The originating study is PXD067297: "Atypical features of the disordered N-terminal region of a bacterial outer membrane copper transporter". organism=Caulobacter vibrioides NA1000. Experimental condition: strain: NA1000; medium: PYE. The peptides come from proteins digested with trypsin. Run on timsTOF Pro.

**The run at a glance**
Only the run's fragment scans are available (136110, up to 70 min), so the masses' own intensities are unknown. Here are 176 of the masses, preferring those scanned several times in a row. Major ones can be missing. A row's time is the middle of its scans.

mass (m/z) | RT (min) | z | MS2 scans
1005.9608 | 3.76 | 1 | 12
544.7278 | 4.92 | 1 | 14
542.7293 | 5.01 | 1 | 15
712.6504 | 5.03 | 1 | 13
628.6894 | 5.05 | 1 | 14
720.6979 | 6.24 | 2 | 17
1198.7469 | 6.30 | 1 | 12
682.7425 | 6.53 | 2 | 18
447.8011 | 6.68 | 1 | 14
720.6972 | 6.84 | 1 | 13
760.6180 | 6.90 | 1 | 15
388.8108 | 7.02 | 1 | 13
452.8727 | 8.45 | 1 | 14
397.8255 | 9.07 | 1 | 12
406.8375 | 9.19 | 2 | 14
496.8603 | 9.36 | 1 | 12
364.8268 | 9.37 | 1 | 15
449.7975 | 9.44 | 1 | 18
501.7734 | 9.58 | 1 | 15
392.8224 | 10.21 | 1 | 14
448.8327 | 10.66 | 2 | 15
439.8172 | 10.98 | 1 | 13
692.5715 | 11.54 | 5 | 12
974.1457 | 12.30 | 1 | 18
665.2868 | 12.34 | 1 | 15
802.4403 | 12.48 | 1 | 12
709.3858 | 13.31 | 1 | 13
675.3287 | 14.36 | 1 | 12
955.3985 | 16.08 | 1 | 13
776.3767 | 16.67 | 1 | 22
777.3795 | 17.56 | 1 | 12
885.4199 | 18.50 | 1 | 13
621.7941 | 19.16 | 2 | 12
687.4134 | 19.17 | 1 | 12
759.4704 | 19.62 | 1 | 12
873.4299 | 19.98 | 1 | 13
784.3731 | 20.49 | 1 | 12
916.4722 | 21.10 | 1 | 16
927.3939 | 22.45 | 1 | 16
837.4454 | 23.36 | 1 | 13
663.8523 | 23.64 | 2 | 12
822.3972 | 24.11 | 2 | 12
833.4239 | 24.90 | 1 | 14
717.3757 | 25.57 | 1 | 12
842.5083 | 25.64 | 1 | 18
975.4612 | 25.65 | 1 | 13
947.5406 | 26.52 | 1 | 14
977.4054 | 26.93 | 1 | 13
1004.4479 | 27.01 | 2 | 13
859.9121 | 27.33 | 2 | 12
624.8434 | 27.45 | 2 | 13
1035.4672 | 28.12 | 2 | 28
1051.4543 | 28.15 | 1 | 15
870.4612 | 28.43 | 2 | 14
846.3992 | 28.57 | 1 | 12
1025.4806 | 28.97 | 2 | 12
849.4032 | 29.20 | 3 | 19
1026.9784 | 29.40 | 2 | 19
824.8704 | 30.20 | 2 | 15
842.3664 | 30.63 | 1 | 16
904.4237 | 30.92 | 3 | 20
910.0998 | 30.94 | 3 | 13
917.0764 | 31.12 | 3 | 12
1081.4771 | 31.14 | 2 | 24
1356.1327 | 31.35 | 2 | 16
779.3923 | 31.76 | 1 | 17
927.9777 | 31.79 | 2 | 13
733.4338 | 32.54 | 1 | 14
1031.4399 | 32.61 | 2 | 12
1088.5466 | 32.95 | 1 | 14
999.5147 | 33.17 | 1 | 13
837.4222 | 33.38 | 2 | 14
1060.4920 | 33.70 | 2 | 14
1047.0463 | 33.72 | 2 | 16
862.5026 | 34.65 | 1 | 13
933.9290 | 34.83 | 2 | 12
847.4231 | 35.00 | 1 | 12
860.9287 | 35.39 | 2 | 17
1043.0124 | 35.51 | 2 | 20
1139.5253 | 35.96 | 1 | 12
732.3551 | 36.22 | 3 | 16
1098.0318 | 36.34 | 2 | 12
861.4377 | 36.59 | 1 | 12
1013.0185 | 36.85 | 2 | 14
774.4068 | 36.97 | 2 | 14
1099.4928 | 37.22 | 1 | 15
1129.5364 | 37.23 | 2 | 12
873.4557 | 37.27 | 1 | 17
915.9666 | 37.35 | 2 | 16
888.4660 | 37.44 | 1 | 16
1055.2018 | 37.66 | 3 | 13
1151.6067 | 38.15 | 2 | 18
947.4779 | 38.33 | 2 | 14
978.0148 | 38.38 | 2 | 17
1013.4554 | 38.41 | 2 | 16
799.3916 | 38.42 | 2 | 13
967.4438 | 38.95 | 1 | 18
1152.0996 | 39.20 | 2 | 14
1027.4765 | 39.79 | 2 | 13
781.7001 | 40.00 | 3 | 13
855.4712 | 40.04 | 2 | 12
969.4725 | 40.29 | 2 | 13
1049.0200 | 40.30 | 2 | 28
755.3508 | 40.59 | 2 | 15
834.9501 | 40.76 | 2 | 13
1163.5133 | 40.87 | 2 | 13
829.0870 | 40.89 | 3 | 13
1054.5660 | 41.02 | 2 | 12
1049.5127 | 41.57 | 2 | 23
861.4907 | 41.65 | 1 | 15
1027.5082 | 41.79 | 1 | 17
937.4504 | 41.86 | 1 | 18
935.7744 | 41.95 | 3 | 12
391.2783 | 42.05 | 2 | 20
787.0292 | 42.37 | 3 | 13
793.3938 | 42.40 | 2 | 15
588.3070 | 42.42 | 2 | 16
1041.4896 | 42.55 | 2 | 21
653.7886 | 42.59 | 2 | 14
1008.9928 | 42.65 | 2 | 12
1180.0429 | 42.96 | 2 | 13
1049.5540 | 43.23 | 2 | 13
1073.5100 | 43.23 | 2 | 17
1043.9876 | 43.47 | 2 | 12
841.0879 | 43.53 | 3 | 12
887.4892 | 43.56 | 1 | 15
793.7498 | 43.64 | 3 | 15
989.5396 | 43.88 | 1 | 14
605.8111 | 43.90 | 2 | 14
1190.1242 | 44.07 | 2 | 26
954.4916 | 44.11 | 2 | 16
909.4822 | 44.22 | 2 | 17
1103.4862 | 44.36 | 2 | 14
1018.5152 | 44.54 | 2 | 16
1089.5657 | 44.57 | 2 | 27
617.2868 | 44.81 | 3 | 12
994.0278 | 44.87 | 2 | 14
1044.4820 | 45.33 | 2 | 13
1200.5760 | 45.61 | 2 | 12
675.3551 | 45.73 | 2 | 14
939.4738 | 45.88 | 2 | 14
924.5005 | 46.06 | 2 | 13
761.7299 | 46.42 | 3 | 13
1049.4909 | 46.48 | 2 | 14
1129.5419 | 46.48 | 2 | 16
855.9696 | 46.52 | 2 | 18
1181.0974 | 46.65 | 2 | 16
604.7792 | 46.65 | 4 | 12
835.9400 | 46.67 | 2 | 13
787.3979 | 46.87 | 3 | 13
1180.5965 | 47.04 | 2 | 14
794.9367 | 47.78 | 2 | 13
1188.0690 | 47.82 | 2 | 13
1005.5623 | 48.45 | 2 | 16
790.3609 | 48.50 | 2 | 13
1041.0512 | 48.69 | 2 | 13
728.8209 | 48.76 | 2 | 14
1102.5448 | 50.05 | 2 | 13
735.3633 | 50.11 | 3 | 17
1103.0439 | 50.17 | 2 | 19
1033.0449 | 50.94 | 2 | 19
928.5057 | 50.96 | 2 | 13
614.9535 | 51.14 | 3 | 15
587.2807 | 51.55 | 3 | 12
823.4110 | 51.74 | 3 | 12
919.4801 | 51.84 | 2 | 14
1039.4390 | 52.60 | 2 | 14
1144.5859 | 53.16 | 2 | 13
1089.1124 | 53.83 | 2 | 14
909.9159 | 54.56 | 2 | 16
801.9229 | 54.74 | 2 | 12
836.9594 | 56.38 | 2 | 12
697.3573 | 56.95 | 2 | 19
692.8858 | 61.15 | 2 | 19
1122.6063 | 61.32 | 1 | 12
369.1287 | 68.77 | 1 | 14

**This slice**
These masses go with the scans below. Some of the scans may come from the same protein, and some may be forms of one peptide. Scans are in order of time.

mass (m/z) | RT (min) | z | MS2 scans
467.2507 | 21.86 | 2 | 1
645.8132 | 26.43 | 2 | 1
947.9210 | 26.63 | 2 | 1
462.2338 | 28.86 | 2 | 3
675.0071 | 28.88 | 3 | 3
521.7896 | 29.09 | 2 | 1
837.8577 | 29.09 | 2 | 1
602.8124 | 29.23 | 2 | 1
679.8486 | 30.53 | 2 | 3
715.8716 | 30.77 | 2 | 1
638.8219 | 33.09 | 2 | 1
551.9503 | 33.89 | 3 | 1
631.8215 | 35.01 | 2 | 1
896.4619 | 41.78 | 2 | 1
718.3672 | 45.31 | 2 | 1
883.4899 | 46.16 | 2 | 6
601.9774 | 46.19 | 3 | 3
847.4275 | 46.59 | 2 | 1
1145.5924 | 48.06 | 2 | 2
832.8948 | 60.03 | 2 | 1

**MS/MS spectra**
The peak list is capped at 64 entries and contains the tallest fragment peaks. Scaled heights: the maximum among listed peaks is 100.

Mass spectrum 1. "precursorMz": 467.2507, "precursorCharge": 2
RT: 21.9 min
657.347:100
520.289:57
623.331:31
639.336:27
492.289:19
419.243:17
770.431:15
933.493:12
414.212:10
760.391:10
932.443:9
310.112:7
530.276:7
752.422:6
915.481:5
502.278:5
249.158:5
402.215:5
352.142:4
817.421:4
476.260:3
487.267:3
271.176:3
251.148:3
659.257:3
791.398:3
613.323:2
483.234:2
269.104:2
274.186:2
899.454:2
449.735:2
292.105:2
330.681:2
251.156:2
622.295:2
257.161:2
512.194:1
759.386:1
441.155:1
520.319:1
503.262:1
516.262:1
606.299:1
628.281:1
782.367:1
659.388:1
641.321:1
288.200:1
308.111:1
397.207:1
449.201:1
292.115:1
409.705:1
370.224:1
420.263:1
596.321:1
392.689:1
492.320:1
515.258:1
Matches:
- YLHTMIR 99%
What each peak is:
249.158 → a2
251.148 → LH internal
271.176 → y2-NH3
288.200 → y2
402.215 → y3-NH3
414.212 → b3
419.243 → y3
483.234 → LHTM internal
487.267 → a4
502.278 → y4-H2O
503.262 → y4-NH3
515.258 → b4
520.289 → y4
639.336 → y5-H2O
657.347 → y5
752.422 → y6-H2O
759.386 → b6
770.431 → y6
933.493 → precursor
Probably co-isolated: DGHMAFVR [z=2] - y2 274.186, b3 310.112, b4 441.155, y4 492.289, b5 512.194, y5 623.331, b6 659.257, y6 760.391

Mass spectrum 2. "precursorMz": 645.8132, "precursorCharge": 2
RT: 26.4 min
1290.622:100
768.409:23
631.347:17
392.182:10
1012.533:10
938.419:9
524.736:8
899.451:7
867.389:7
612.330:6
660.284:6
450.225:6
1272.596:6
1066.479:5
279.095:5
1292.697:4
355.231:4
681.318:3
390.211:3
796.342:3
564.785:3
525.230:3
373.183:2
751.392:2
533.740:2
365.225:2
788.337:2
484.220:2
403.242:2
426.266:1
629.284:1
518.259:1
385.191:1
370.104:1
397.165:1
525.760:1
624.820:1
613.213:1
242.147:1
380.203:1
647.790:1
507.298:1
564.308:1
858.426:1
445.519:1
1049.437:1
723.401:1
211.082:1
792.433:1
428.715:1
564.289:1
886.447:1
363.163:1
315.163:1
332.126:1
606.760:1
Matches:
- YDLMHQINTR 99%
What each peak is:
279.095 → b2
373.183 → y3-NH3
390.211 → y3
392.182 → b3
397.165 → MHQ internal
450.225 → y7^2+
564.289 → y9^2+
631.347 → y5
660.284 → b5
751.392 → y6-NH3
768.409 → y6
788.337 → b6
899.451 → y7
1012.533 → y8
1290.622 → precursor

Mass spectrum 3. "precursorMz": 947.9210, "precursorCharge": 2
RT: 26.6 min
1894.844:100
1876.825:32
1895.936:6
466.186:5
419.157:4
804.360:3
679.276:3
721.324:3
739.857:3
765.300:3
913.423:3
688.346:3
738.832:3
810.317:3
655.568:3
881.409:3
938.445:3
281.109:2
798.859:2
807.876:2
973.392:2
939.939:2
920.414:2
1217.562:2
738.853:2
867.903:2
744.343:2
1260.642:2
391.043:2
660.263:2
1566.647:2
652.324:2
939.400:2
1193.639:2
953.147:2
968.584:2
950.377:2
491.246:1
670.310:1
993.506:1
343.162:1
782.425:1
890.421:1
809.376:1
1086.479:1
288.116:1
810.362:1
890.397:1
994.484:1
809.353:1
Matches:
- ETGMPHGVIAHSPDGQFD 99%
What each peak is:
281.109 → y2
288.116 → b3
419.157 → b4
466.186 → y4
660.263 → y6-H2O
738.832 → y14^2+
765.300 → y7
798.859 → b16-H2O^2+
804.360 → y15^2+
809.353 → b8
810.362 → b8 isotope
881.409 → b17^2+
939.400 → precursor-NH3^2+
973.392 → y9
1086.479 → y10
1217.562 → b12

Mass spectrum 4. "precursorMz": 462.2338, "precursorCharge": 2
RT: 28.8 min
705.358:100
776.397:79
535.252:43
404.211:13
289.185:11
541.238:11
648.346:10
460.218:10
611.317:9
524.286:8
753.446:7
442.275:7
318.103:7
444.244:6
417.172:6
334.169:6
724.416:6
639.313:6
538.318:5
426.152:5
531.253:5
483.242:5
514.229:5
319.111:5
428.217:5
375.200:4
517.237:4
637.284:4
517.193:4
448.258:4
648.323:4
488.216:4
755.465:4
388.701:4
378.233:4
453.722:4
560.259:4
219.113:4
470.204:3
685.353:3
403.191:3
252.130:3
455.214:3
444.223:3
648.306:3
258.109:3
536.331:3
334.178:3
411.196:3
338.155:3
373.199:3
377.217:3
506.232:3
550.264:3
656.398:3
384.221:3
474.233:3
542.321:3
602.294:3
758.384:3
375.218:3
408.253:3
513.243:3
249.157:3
Matches:
- FAGLMDAAK 99%
What each peak is:
219.113 → b2
258.109 → DAA internal
289.185 → y3
388.701 → y8^2+
404.211 → y4
453.722 → precursor-NH3^2+
517.237 → y5-H2O
535.252 → y5
648.346 → y6
705.358 → y7
758.384 → y8-H2O
776.397 → y8

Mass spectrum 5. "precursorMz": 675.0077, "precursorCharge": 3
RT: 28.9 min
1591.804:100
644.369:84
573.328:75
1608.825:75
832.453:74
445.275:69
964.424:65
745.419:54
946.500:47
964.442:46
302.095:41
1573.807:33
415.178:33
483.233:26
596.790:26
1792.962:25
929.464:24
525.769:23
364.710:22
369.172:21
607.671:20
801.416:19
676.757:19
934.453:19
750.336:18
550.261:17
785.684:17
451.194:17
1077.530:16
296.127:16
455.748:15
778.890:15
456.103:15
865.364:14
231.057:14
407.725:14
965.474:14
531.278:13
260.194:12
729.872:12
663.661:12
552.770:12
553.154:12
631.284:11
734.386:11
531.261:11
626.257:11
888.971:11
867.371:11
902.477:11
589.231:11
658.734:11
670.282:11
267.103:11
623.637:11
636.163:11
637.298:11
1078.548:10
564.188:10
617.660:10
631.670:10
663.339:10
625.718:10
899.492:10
Matches:
- DDAIPHTDVLNSTAQGQLK 99%
What each peak is:
231.057 → b2
260.194 → y2
302.095 → b3
407.725 → y8-H2O^2+
415.178 → b4
445.275 → y4
451.194 → PHTD internal
550.261 → PHTDV internal
573.328 → y5
631.284 → b6-H2O
644.369 → y6
663.339 → PHTDVL internal
745.419 → y7
750.336 → b7
832.453 → y8
865.364 → b8
929.464 → y9-NH3
946.500 → y9
964.442 → b9
1077.530 → b10
1591.804 → y15-NH3
1608.825 → y15
1792.962 → y17

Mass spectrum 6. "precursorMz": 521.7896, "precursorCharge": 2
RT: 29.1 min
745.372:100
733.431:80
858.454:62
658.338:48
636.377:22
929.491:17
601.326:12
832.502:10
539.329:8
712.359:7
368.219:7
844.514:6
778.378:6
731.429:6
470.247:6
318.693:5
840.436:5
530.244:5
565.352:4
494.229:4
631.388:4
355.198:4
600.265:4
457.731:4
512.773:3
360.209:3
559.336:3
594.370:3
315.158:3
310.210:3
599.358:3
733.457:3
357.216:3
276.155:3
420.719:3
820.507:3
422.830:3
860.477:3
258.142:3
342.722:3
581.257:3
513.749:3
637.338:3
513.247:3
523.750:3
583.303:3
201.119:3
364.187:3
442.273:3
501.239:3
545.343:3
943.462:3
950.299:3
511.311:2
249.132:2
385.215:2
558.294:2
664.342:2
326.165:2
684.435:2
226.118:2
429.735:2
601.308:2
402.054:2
Matches:
- LALSGPDLEK 99%
What each peak is:
258.142 → y2-H2O
276.155 → y2
355.198 → LSGP internal
364.187 → y7-H2O^2+
420.719 → y8-H2O^2+
429.735 → y8^2+
442.273 → b5
583.303 → y5-H2O
601.326 → y5
658.338 → y6
745.372 → y7
840.436 → y8-H2O
858.454 → y8
929.491 → y9

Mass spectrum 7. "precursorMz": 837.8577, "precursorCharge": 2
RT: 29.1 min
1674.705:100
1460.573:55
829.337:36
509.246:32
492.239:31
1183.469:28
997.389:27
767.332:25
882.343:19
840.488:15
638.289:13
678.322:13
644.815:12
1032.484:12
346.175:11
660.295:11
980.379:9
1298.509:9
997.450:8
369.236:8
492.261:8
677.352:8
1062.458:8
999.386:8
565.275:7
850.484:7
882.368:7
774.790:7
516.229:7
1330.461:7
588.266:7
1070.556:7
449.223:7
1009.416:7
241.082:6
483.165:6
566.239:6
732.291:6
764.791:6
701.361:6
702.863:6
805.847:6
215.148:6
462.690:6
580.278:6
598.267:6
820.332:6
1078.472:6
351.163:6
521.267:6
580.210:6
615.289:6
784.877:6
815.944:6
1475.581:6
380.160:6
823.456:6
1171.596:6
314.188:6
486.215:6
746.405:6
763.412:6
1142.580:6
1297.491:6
Matches:
- LTYNWDDEEYGGGR 99%
What each peak is:
492.239 → b4
509.246 → y5
638.289 → y6
678.322 → b5
767.332 → y7
829.337 → precursor-NH3^2+
882.368 → y8
997.389 → y9
1183.469 → y10
1297.491 → y11
1460.573 → y12
1674.705 → precursor

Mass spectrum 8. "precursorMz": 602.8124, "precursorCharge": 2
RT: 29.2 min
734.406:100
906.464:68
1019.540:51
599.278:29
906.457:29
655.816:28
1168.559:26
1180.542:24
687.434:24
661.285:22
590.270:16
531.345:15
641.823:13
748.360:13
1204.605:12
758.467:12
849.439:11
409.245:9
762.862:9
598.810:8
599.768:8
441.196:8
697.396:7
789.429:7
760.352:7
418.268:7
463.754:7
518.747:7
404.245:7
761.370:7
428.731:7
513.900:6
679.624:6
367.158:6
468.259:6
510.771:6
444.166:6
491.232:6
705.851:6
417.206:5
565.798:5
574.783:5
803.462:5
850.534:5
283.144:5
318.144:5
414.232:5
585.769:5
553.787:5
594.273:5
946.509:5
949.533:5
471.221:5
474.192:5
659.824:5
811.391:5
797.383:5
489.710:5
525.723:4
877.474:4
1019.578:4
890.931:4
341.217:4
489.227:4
Matches:
- GQLGDPDLYVK 99%
What each peak is:
409.245 → y3
441.196 → DPDL internal
471.221 → b5
734.406 → y6
849.439 → y7
906.457 → y8
1019.540 → y9

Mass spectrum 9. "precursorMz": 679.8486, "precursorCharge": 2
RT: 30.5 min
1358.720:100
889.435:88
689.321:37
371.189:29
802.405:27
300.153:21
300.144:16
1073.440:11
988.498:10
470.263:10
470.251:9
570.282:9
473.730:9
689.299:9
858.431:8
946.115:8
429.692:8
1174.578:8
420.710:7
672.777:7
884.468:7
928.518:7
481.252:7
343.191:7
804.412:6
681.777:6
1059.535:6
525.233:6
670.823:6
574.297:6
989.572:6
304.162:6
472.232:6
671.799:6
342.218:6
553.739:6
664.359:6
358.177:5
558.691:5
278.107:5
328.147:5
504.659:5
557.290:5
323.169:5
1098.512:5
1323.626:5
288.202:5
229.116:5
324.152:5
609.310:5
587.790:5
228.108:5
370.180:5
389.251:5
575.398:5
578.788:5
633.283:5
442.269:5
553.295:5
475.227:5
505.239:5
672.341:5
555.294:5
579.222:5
Matches:
- ALDAVSLDVNRGE 99%
What each peak is:
229.116 → LD internal
300.153 → b3
371.189 → b4
442.269 → a5
470.263 → b5
475.227 → y4
557.290 → b6
574.297 → y5
578.788 → y11-H2O^2+
587.790 → y11^2+
689.321 → y6
802.405 → y7
884.468 → b9
889.435 → y8
988.498 → y9
1059.535 → y10
1174.578 → y11

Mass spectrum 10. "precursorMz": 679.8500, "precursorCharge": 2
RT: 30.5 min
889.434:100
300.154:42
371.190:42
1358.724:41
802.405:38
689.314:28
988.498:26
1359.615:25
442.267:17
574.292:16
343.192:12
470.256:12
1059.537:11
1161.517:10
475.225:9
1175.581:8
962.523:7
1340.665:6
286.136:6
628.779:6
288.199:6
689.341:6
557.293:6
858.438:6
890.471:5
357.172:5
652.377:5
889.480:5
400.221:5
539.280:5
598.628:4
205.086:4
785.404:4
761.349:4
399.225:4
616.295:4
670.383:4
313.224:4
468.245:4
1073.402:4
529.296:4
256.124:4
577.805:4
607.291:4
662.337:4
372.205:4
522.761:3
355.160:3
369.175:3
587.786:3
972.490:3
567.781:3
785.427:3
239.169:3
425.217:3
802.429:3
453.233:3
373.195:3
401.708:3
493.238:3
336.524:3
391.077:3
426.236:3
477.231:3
The same precursor as scan 9 and at about the same time. Recurring here: scan 9's y4, y5, y6, y7, y8, y9, y10 and y11^2+.
Matches:
- ALDAVSLDVNRGE 99%
What each peak is:
286.136 → DAV internal
300.154 → b3
371.190 → b4
399.225 → LDAV internal
401.708 → y7^2+
442.267 → a5
470.256 → b5
475.225 → y4
529.296 → a6
539.280 → b6-H2O
557.293 → b6
574.292 → y5
577.805 → b11^2+
587.786 → y11^2+
652.377 → b7-H2O
670.383 → b7
689.314 → y6
785.404 → b8
802.405 → y7
889.434 → y8
988.498 → y9
1059.537 → y10

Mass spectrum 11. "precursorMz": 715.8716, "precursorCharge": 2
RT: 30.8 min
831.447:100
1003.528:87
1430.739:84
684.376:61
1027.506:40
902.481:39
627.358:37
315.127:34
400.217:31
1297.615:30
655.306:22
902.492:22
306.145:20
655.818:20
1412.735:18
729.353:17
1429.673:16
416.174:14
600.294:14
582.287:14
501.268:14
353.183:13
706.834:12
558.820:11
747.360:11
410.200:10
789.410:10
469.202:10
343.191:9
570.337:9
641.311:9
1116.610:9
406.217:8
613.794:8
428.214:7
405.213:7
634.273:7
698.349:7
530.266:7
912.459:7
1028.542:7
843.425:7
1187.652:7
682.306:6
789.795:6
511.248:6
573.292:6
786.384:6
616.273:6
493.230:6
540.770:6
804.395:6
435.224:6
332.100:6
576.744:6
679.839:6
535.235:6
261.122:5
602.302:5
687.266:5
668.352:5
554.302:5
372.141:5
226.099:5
Matches:
- GEGAITAFGGPVQAR 99%
What each peak is:
315.127 → b4
400.217 → a5
410.200 → b5-H2O
428.214 → b5
511.248 → b6-H2O
558.820 → y11^2+
570.337 → y5
582.287 → b7-H2O
600.294 → b7
627.358 → y6
684.376 → y7
729.353 → b8-H2O
747.360 → b8
786.384 → b9-H2O
804.395 → b9
831.447 → y8
902.481 → y9
1003.528 → y10
1116.610 → y11
1187.652 → y12
1430.739 → precursor

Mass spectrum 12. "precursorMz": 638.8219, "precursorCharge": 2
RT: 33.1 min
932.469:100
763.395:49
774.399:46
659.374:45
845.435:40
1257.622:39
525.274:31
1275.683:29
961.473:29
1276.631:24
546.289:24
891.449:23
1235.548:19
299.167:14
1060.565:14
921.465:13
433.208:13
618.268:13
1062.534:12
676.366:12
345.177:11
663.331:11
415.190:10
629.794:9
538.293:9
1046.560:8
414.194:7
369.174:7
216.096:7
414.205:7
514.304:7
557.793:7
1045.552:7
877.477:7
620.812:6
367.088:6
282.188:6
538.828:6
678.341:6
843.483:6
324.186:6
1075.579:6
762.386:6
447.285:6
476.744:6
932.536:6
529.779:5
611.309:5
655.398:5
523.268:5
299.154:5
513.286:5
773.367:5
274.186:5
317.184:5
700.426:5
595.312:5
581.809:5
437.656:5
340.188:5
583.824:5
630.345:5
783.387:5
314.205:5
Matches:
- SGSLSADLLEER 99%
What each peak is:
317.184 → a4
345.177 → b4
414.194 → b5-H2O
415.190 → y3-H2O
433.208 → y3
546.289 → y4
557.793 → y10-H2O^2+
595.312 → y11^2+
618.268 → b7
659.374 → y5
774.399 → y6
845.435 → y7
932.469 → y8
1045.552 → y9
1046.560 → y9 isotope
1276.631 → precursor

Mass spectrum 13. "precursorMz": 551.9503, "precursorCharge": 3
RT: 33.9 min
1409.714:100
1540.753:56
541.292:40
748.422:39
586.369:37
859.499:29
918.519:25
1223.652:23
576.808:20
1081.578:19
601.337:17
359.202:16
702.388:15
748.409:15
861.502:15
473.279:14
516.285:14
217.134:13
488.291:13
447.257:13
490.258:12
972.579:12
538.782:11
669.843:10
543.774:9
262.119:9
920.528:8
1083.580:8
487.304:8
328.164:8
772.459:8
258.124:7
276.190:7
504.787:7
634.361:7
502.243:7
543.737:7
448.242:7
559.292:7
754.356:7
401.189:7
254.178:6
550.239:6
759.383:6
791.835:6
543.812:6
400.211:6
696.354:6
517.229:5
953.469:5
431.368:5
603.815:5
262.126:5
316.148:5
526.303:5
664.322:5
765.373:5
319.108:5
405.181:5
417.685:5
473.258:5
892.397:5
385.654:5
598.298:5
Matches:
- IMADAAYGIFNKPSR 99%
What each peak is:
217.134 → a2
262.119 → FN internal
359.202 → y3
541.292 → y9^2+
576.808 → y10^2+
601.337 → y5
603.815 → y11-NH3^2+
669.843 → y12^2+
696.354 → y13-H2O^2+
748.409 → y6
861.502 → y7
918.519 → y8
1081.578 → y9
1223.652 → y11
1409.714 → y13
1540.753 → y14

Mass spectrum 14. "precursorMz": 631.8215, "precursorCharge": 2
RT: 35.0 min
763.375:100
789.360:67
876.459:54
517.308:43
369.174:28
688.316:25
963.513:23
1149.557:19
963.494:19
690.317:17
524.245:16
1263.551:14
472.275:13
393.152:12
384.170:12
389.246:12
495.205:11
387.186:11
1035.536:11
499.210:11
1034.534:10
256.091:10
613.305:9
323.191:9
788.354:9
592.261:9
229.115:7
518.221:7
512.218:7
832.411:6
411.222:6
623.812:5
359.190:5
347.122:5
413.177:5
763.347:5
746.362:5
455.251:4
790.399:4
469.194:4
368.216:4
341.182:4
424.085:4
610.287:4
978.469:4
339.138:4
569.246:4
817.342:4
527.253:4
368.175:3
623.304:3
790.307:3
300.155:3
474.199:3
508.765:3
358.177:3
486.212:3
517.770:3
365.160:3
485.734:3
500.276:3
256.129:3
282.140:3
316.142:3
Matches:
- LDASLMDGATLR 99%
What each peak is:
229.115 → b2
282.140 → b3-H2O
300.155 → b3
359.190 → a4
369.174 → b4-H2O
387.186 → b4
389.246 → y3
472.275 → a5
500.276 → b5
508.765 → y10-H2O^2+
517.308 → y5
517.770 → y10^2+
613.305 → b6-H2O
623.304 → precursor-NH3^2+
623.812 → precursor-NH3^2+ isotope
763.375 → y7
876.459 → y8
963.494 → y9
1034.534 → y10
1035.536 → y10 isotope
1149.557 → y11

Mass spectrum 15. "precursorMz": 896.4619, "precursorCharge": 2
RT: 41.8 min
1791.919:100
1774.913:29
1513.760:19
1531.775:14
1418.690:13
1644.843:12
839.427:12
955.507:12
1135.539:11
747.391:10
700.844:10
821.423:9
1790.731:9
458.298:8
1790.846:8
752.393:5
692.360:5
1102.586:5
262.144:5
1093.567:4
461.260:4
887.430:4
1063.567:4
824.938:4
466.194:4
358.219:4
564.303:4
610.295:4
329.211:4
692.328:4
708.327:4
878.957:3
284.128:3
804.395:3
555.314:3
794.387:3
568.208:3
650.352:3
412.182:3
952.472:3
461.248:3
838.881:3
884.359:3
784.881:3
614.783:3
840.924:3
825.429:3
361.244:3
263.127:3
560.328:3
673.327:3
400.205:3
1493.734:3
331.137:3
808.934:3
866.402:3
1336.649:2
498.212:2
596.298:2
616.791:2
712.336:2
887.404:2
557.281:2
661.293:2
Matches:
- IGSVDQEHPATPVSLLE 99%
What each peak is:
461.260 → y4
560.328 → y5
616.791 → b12^2+
700.844 → b14-H2O^2+
866.402 → b8
1063.567 → y10
1135.539 → b11
1418.690 → b14
1513.760 → b15-H2O
1531.775 → b15
1644.843 → b16
1791.919 → precursor

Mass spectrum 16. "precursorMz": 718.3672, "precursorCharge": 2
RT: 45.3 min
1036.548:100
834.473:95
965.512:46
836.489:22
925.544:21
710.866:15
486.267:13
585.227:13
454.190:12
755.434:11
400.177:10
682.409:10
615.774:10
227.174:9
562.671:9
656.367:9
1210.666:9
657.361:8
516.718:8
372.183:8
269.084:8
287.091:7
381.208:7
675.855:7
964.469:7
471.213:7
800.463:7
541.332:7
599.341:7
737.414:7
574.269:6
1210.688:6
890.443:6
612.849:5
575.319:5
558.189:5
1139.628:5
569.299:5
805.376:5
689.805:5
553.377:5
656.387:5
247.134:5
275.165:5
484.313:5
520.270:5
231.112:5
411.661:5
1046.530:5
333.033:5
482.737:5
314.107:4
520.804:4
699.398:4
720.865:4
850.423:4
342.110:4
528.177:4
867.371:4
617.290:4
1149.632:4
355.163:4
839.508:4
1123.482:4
Matches:
- DGNIAMPFVSSGLK 90%
What each peak is:
269.084 → b3-H2O
400.177 → b4
454.190 → b5-NH3
471.213 → b5
575.319 → y11^2+
585.227 → b6-NH3
737.414 → y7
834.473 → y8
965.512 → y9
1036.548 → y10
1149.632 → y11
Probably co-isolated: LIADVGLVGLPNAGK [z=2] - b2 227.174, y5 486.267, y7 656.367, b7 682.409, y8 755.434, y10 925.544

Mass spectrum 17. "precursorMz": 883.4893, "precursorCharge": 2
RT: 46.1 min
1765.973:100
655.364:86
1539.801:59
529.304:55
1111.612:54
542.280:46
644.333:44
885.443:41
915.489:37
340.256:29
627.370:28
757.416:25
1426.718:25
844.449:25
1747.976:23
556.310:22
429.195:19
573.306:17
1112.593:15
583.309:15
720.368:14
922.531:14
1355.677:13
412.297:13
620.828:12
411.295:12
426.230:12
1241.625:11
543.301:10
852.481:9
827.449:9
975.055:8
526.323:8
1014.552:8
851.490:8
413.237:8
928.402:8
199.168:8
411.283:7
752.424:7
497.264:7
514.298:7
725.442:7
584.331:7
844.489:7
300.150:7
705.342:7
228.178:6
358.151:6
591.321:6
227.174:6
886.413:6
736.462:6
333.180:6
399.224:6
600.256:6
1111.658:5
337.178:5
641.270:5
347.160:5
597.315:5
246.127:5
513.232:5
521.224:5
Matches:
- IILADEPVASLDPVSAR 99%
What each peak is:
227.174 → b2
340.256 → b3
411.295 → b4
413.237 → ILAD internal
429.195 → LADE internal
526.323 → b5
529.304 → y5
556.310 → y11^2+
583.309 → PVASLD internal
620.828 → y12^2+
627.370 → a6
644.333 → y6
655.364 → b6
705.342 → y14-NH3^2+
752.424 → b7
757.416 → y7
844.449 → y8
851.490 → b8
915.489 → y9
922.531 → b9
1014.552 → y10
1111.612 → y11
1355.677 → y13
1426.718 → y14
1539.801 → y15
1765.973 → precursor

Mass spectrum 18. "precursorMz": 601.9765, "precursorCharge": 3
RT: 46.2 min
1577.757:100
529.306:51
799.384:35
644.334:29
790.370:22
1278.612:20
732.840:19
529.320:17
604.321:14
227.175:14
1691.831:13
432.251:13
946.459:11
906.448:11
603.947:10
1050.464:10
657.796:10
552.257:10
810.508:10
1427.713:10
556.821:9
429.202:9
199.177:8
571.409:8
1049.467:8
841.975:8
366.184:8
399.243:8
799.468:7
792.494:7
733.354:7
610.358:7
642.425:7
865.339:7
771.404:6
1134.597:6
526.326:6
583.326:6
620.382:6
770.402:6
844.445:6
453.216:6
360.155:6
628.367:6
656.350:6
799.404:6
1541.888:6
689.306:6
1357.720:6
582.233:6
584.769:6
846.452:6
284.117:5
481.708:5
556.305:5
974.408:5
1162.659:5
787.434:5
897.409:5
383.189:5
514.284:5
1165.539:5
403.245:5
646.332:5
Relative to scan 17, the neutral mass is about 37.94 Da heavier. Recurring here: scan 17's b2, b5, y5, y6, y8 and y11^2+. Moved by the same mass: that scan's b7 to 790.370, y15 to 1577.757.
Matches:
- IILADEPVASLDPVSAR plus a calcium ion in place of two protons (+37.947 Da), site not determined 90%
What each peak is:
199.177 → a2
227.175 → b2
432.251 → y4
526.326 → b5
529.306 → y5
556.305 → y11^2+
644.334 → y6
732.840 → y14^2+
790.370 → b7
844.445 → y8
1278.612 → y12
1577.757 → y15

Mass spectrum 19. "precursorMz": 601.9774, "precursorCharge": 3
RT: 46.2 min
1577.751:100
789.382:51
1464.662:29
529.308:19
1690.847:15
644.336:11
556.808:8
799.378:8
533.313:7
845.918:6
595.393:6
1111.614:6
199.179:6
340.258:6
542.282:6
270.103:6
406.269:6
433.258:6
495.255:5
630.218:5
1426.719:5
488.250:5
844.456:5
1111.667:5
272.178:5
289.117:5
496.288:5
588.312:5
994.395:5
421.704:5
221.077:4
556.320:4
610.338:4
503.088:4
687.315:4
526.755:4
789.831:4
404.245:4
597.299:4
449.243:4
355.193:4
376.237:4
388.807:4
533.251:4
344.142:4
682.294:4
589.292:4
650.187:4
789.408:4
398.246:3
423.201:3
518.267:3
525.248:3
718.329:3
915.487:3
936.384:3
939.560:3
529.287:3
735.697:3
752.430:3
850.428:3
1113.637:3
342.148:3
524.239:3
Relative to scan 17, this peptide measures about 37.95 Da heavier. Shared peaks include that scan's b3, y5, y6, y8, y9 and y11. Shifted by that mass: that scan's y14 to 1464.662, y15 to 1577.751.
Matches:
- IILADEPVASLDPVSAR with a potassium ion in place of a proton (+37.956 Da); the site is not settled 90%
What each peak is:
199.179 → a2
340.258 → b3
449.243 → y9-H2O^2+
529.308 → y5
644.336 → y6
789.382 → y15^2+
844.456 → y8
845.918 → y16^2+
915.487 → y9
1111.614 → y11
1464.662 → y14
1577.751 → y15
1690.847 → y16

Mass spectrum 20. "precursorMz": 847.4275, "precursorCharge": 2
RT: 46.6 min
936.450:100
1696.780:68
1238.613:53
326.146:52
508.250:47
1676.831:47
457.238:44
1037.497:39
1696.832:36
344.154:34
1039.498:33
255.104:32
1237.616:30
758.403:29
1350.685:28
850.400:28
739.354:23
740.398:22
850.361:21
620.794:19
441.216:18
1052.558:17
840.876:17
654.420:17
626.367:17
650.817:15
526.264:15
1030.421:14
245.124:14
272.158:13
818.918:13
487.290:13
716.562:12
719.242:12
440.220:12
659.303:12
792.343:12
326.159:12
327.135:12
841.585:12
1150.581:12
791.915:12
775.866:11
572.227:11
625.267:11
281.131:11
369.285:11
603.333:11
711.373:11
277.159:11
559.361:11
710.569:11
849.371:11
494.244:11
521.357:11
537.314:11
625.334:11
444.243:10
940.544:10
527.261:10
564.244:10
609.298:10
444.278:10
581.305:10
Matches:
- NASAISLTPTLMTDMK 90%
What each peak is:
245.124 → a3
255.104 → b3-H2O
272.158 → SAI internal
326.146 → b4-H2O
344.154 → b4
457.238 → b5
526.264 → b6-H2O
625.267 → y5
659.303 → PTLMTD internal
711.373 → y13^2+
740.398 → b8-H2O
758.403 → b8
936.450 → y8
1037.497 → y9
1052.558 → b11-NH3
1150.581 → y10
1237.616 → y11
1350.685 → y12

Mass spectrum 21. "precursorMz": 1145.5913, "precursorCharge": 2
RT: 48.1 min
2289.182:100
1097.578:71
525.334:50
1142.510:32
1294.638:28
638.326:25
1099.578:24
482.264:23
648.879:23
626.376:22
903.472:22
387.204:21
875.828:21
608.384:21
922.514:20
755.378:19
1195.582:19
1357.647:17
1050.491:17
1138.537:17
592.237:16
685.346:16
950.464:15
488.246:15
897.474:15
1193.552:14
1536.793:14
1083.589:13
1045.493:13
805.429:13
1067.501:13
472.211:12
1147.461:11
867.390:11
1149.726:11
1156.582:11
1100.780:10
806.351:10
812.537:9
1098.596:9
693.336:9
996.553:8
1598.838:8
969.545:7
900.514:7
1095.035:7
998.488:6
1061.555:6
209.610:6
Matches:
- AVGVVVDDAAVTPGYAIGFTPDR 90%
What each peak is:
387.204 → y3
488.246 → y4
525.334 → b6
805.429 → y7
897.474 → b10
996.553 → b11
1097.578 → b12
1294.638 → y12
1598.838 → b17

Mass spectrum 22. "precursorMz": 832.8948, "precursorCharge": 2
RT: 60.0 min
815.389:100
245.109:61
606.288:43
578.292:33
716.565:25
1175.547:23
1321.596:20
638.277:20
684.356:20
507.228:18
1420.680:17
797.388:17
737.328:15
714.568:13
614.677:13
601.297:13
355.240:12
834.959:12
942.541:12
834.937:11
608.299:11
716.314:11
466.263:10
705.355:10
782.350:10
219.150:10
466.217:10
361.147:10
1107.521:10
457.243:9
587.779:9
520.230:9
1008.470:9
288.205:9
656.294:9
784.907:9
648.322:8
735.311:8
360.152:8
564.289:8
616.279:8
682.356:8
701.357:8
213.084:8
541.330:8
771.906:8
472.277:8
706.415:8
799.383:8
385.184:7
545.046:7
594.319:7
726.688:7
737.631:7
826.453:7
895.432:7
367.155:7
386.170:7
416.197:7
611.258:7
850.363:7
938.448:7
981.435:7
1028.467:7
Matches:
- VDPTASLMPDFFVPE 50%
What each peak is:
245.109 → y2
360.152 → PDF internal
601.297 → PTASLM internal
606.288 → PDFFV internal
684.356 → b7
797.388 → b8-H2O
815.389 → b8
981.435 → y8
1321.596 → b12
1420.680 → b13

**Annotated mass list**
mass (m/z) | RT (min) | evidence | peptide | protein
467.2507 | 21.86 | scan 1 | YLHTMIR | Lactoylglutathione lyase (A0A0H3C7Y0)
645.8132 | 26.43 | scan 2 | YDLMHQINTR | Short chain dehydrogenase (A0A0H3C4I2)
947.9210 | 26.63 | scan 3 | ETGMPHGVIAHSPDGQFD | carA
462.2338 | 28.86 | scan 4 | FAGLMDAAK | carA
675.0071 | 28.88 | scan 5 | DDAIPHTDVLNSTAQGQLK | CCNA_03428
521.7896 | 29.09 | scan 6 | LALSGPDLEK | Conserved membrane spanning protein (A0A0H3C885)
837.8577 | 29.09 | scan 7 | LTYNWDDEEYGGGR | Lactoylglutathione lyase (A0A0H3C7Y0)
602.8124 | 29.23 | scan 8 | GQLGDPDLYVK | ABC transporter ATP-binding protein (A0A0H3C913)
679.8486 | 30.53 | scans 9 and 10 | ALDAVSLDVNRGE | phnC
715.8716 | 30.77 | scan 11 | GEGAITAFGGPVQAR | phnC
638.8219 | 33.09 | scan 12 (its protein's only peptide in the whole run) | SGSLSADLLEER | ftsB (rests on one peptide)
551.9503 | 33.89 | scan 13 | IMADAAYGIFNKPSR | Short chain dehydrogenase (A0A0H3C4I2)
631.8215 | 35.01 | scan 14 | LDASLMDGATLR | Isoaspartyl peptidase (A0A0H3C578)
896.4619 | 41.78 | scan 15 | IGSVDQEHPATPVSLLE | ABC transporter ATP-binding protein (A0A0H3C913)
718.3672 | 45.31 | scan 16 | DGNIAMPFVSSGLK | Isoaspartyl peptidase (A0A0H3C578)
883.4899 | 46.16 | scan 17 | IILADEPVASLDPVSAR | phnC
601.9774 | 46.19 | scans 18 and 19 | IILADEPVASLDPVSAR with a calcium ion in place of two protons (+37.947 Da); the site is not settled | phnC
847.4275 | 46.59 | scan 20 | NASAISLTPTLMTDMK | Short chain dehydrogenase (A0A0H3C4I2)
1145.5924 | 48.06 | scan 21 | AVGVVVDDAAVTPGYAIGFTPDR | Conserved membrane spanning protein (A0A0H3C885)
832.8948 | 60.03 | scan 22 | VDPTASLMPDFFVPE (uncertain) | Short chain dehydrogenase (A0A0H3C4I2), if the peptide is right

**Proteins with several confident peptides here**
- Scans 1 and 7: 2 peptides of Lactoylglutathione lyase (CCNA_01375, A0A0H3C7Y0). These scans cover residues 3-9 and 63-76 of its 145 residues.
- Scans 2, 13 and 20: 3 peptides of Short chain dehydrogenase (CCNA_00405, A0A0H3C4I2). These scans cover residues 96-111, 113-122 and 220-234 of its 285 residues. Scan 22 may belong here too.
- Scans 3 and 4: 2 peptides of Carbamoyl phosphate synthase small chain (carA, Q9A4J7). These scans cover residues 134-151 and 380-388 of its 388 residues.
- Scans 6 and 21: 2 peptides of Conserved membrane spanning protein (CCNA_01502, A0A0H3C885). These scans cover residues 37-59 and 129-138 of its 314 residues.
- Scans 8 and 15: 2 peptides of ABC transporter ATP-binding protein (CCNA_01769, A0A0H3C913). These scans cover residues 66-82 and 573-583 of its 621 residues.
- Scans 9, 10, 11, 17, 18 and 19: 3 peptides of Phosphonates import ATP-binding protein PhnC (phnC, Q9AB70). These scans cover residues 21-33, 61-75 and 174-190 of its 264 residues.
- Scans 14 and 16: 2 peptides of Isoaspartyl peptidase (CCNA_00096, A0A0H3C578). These scans cover residues 79-90 and 264-277 of its 292 residues.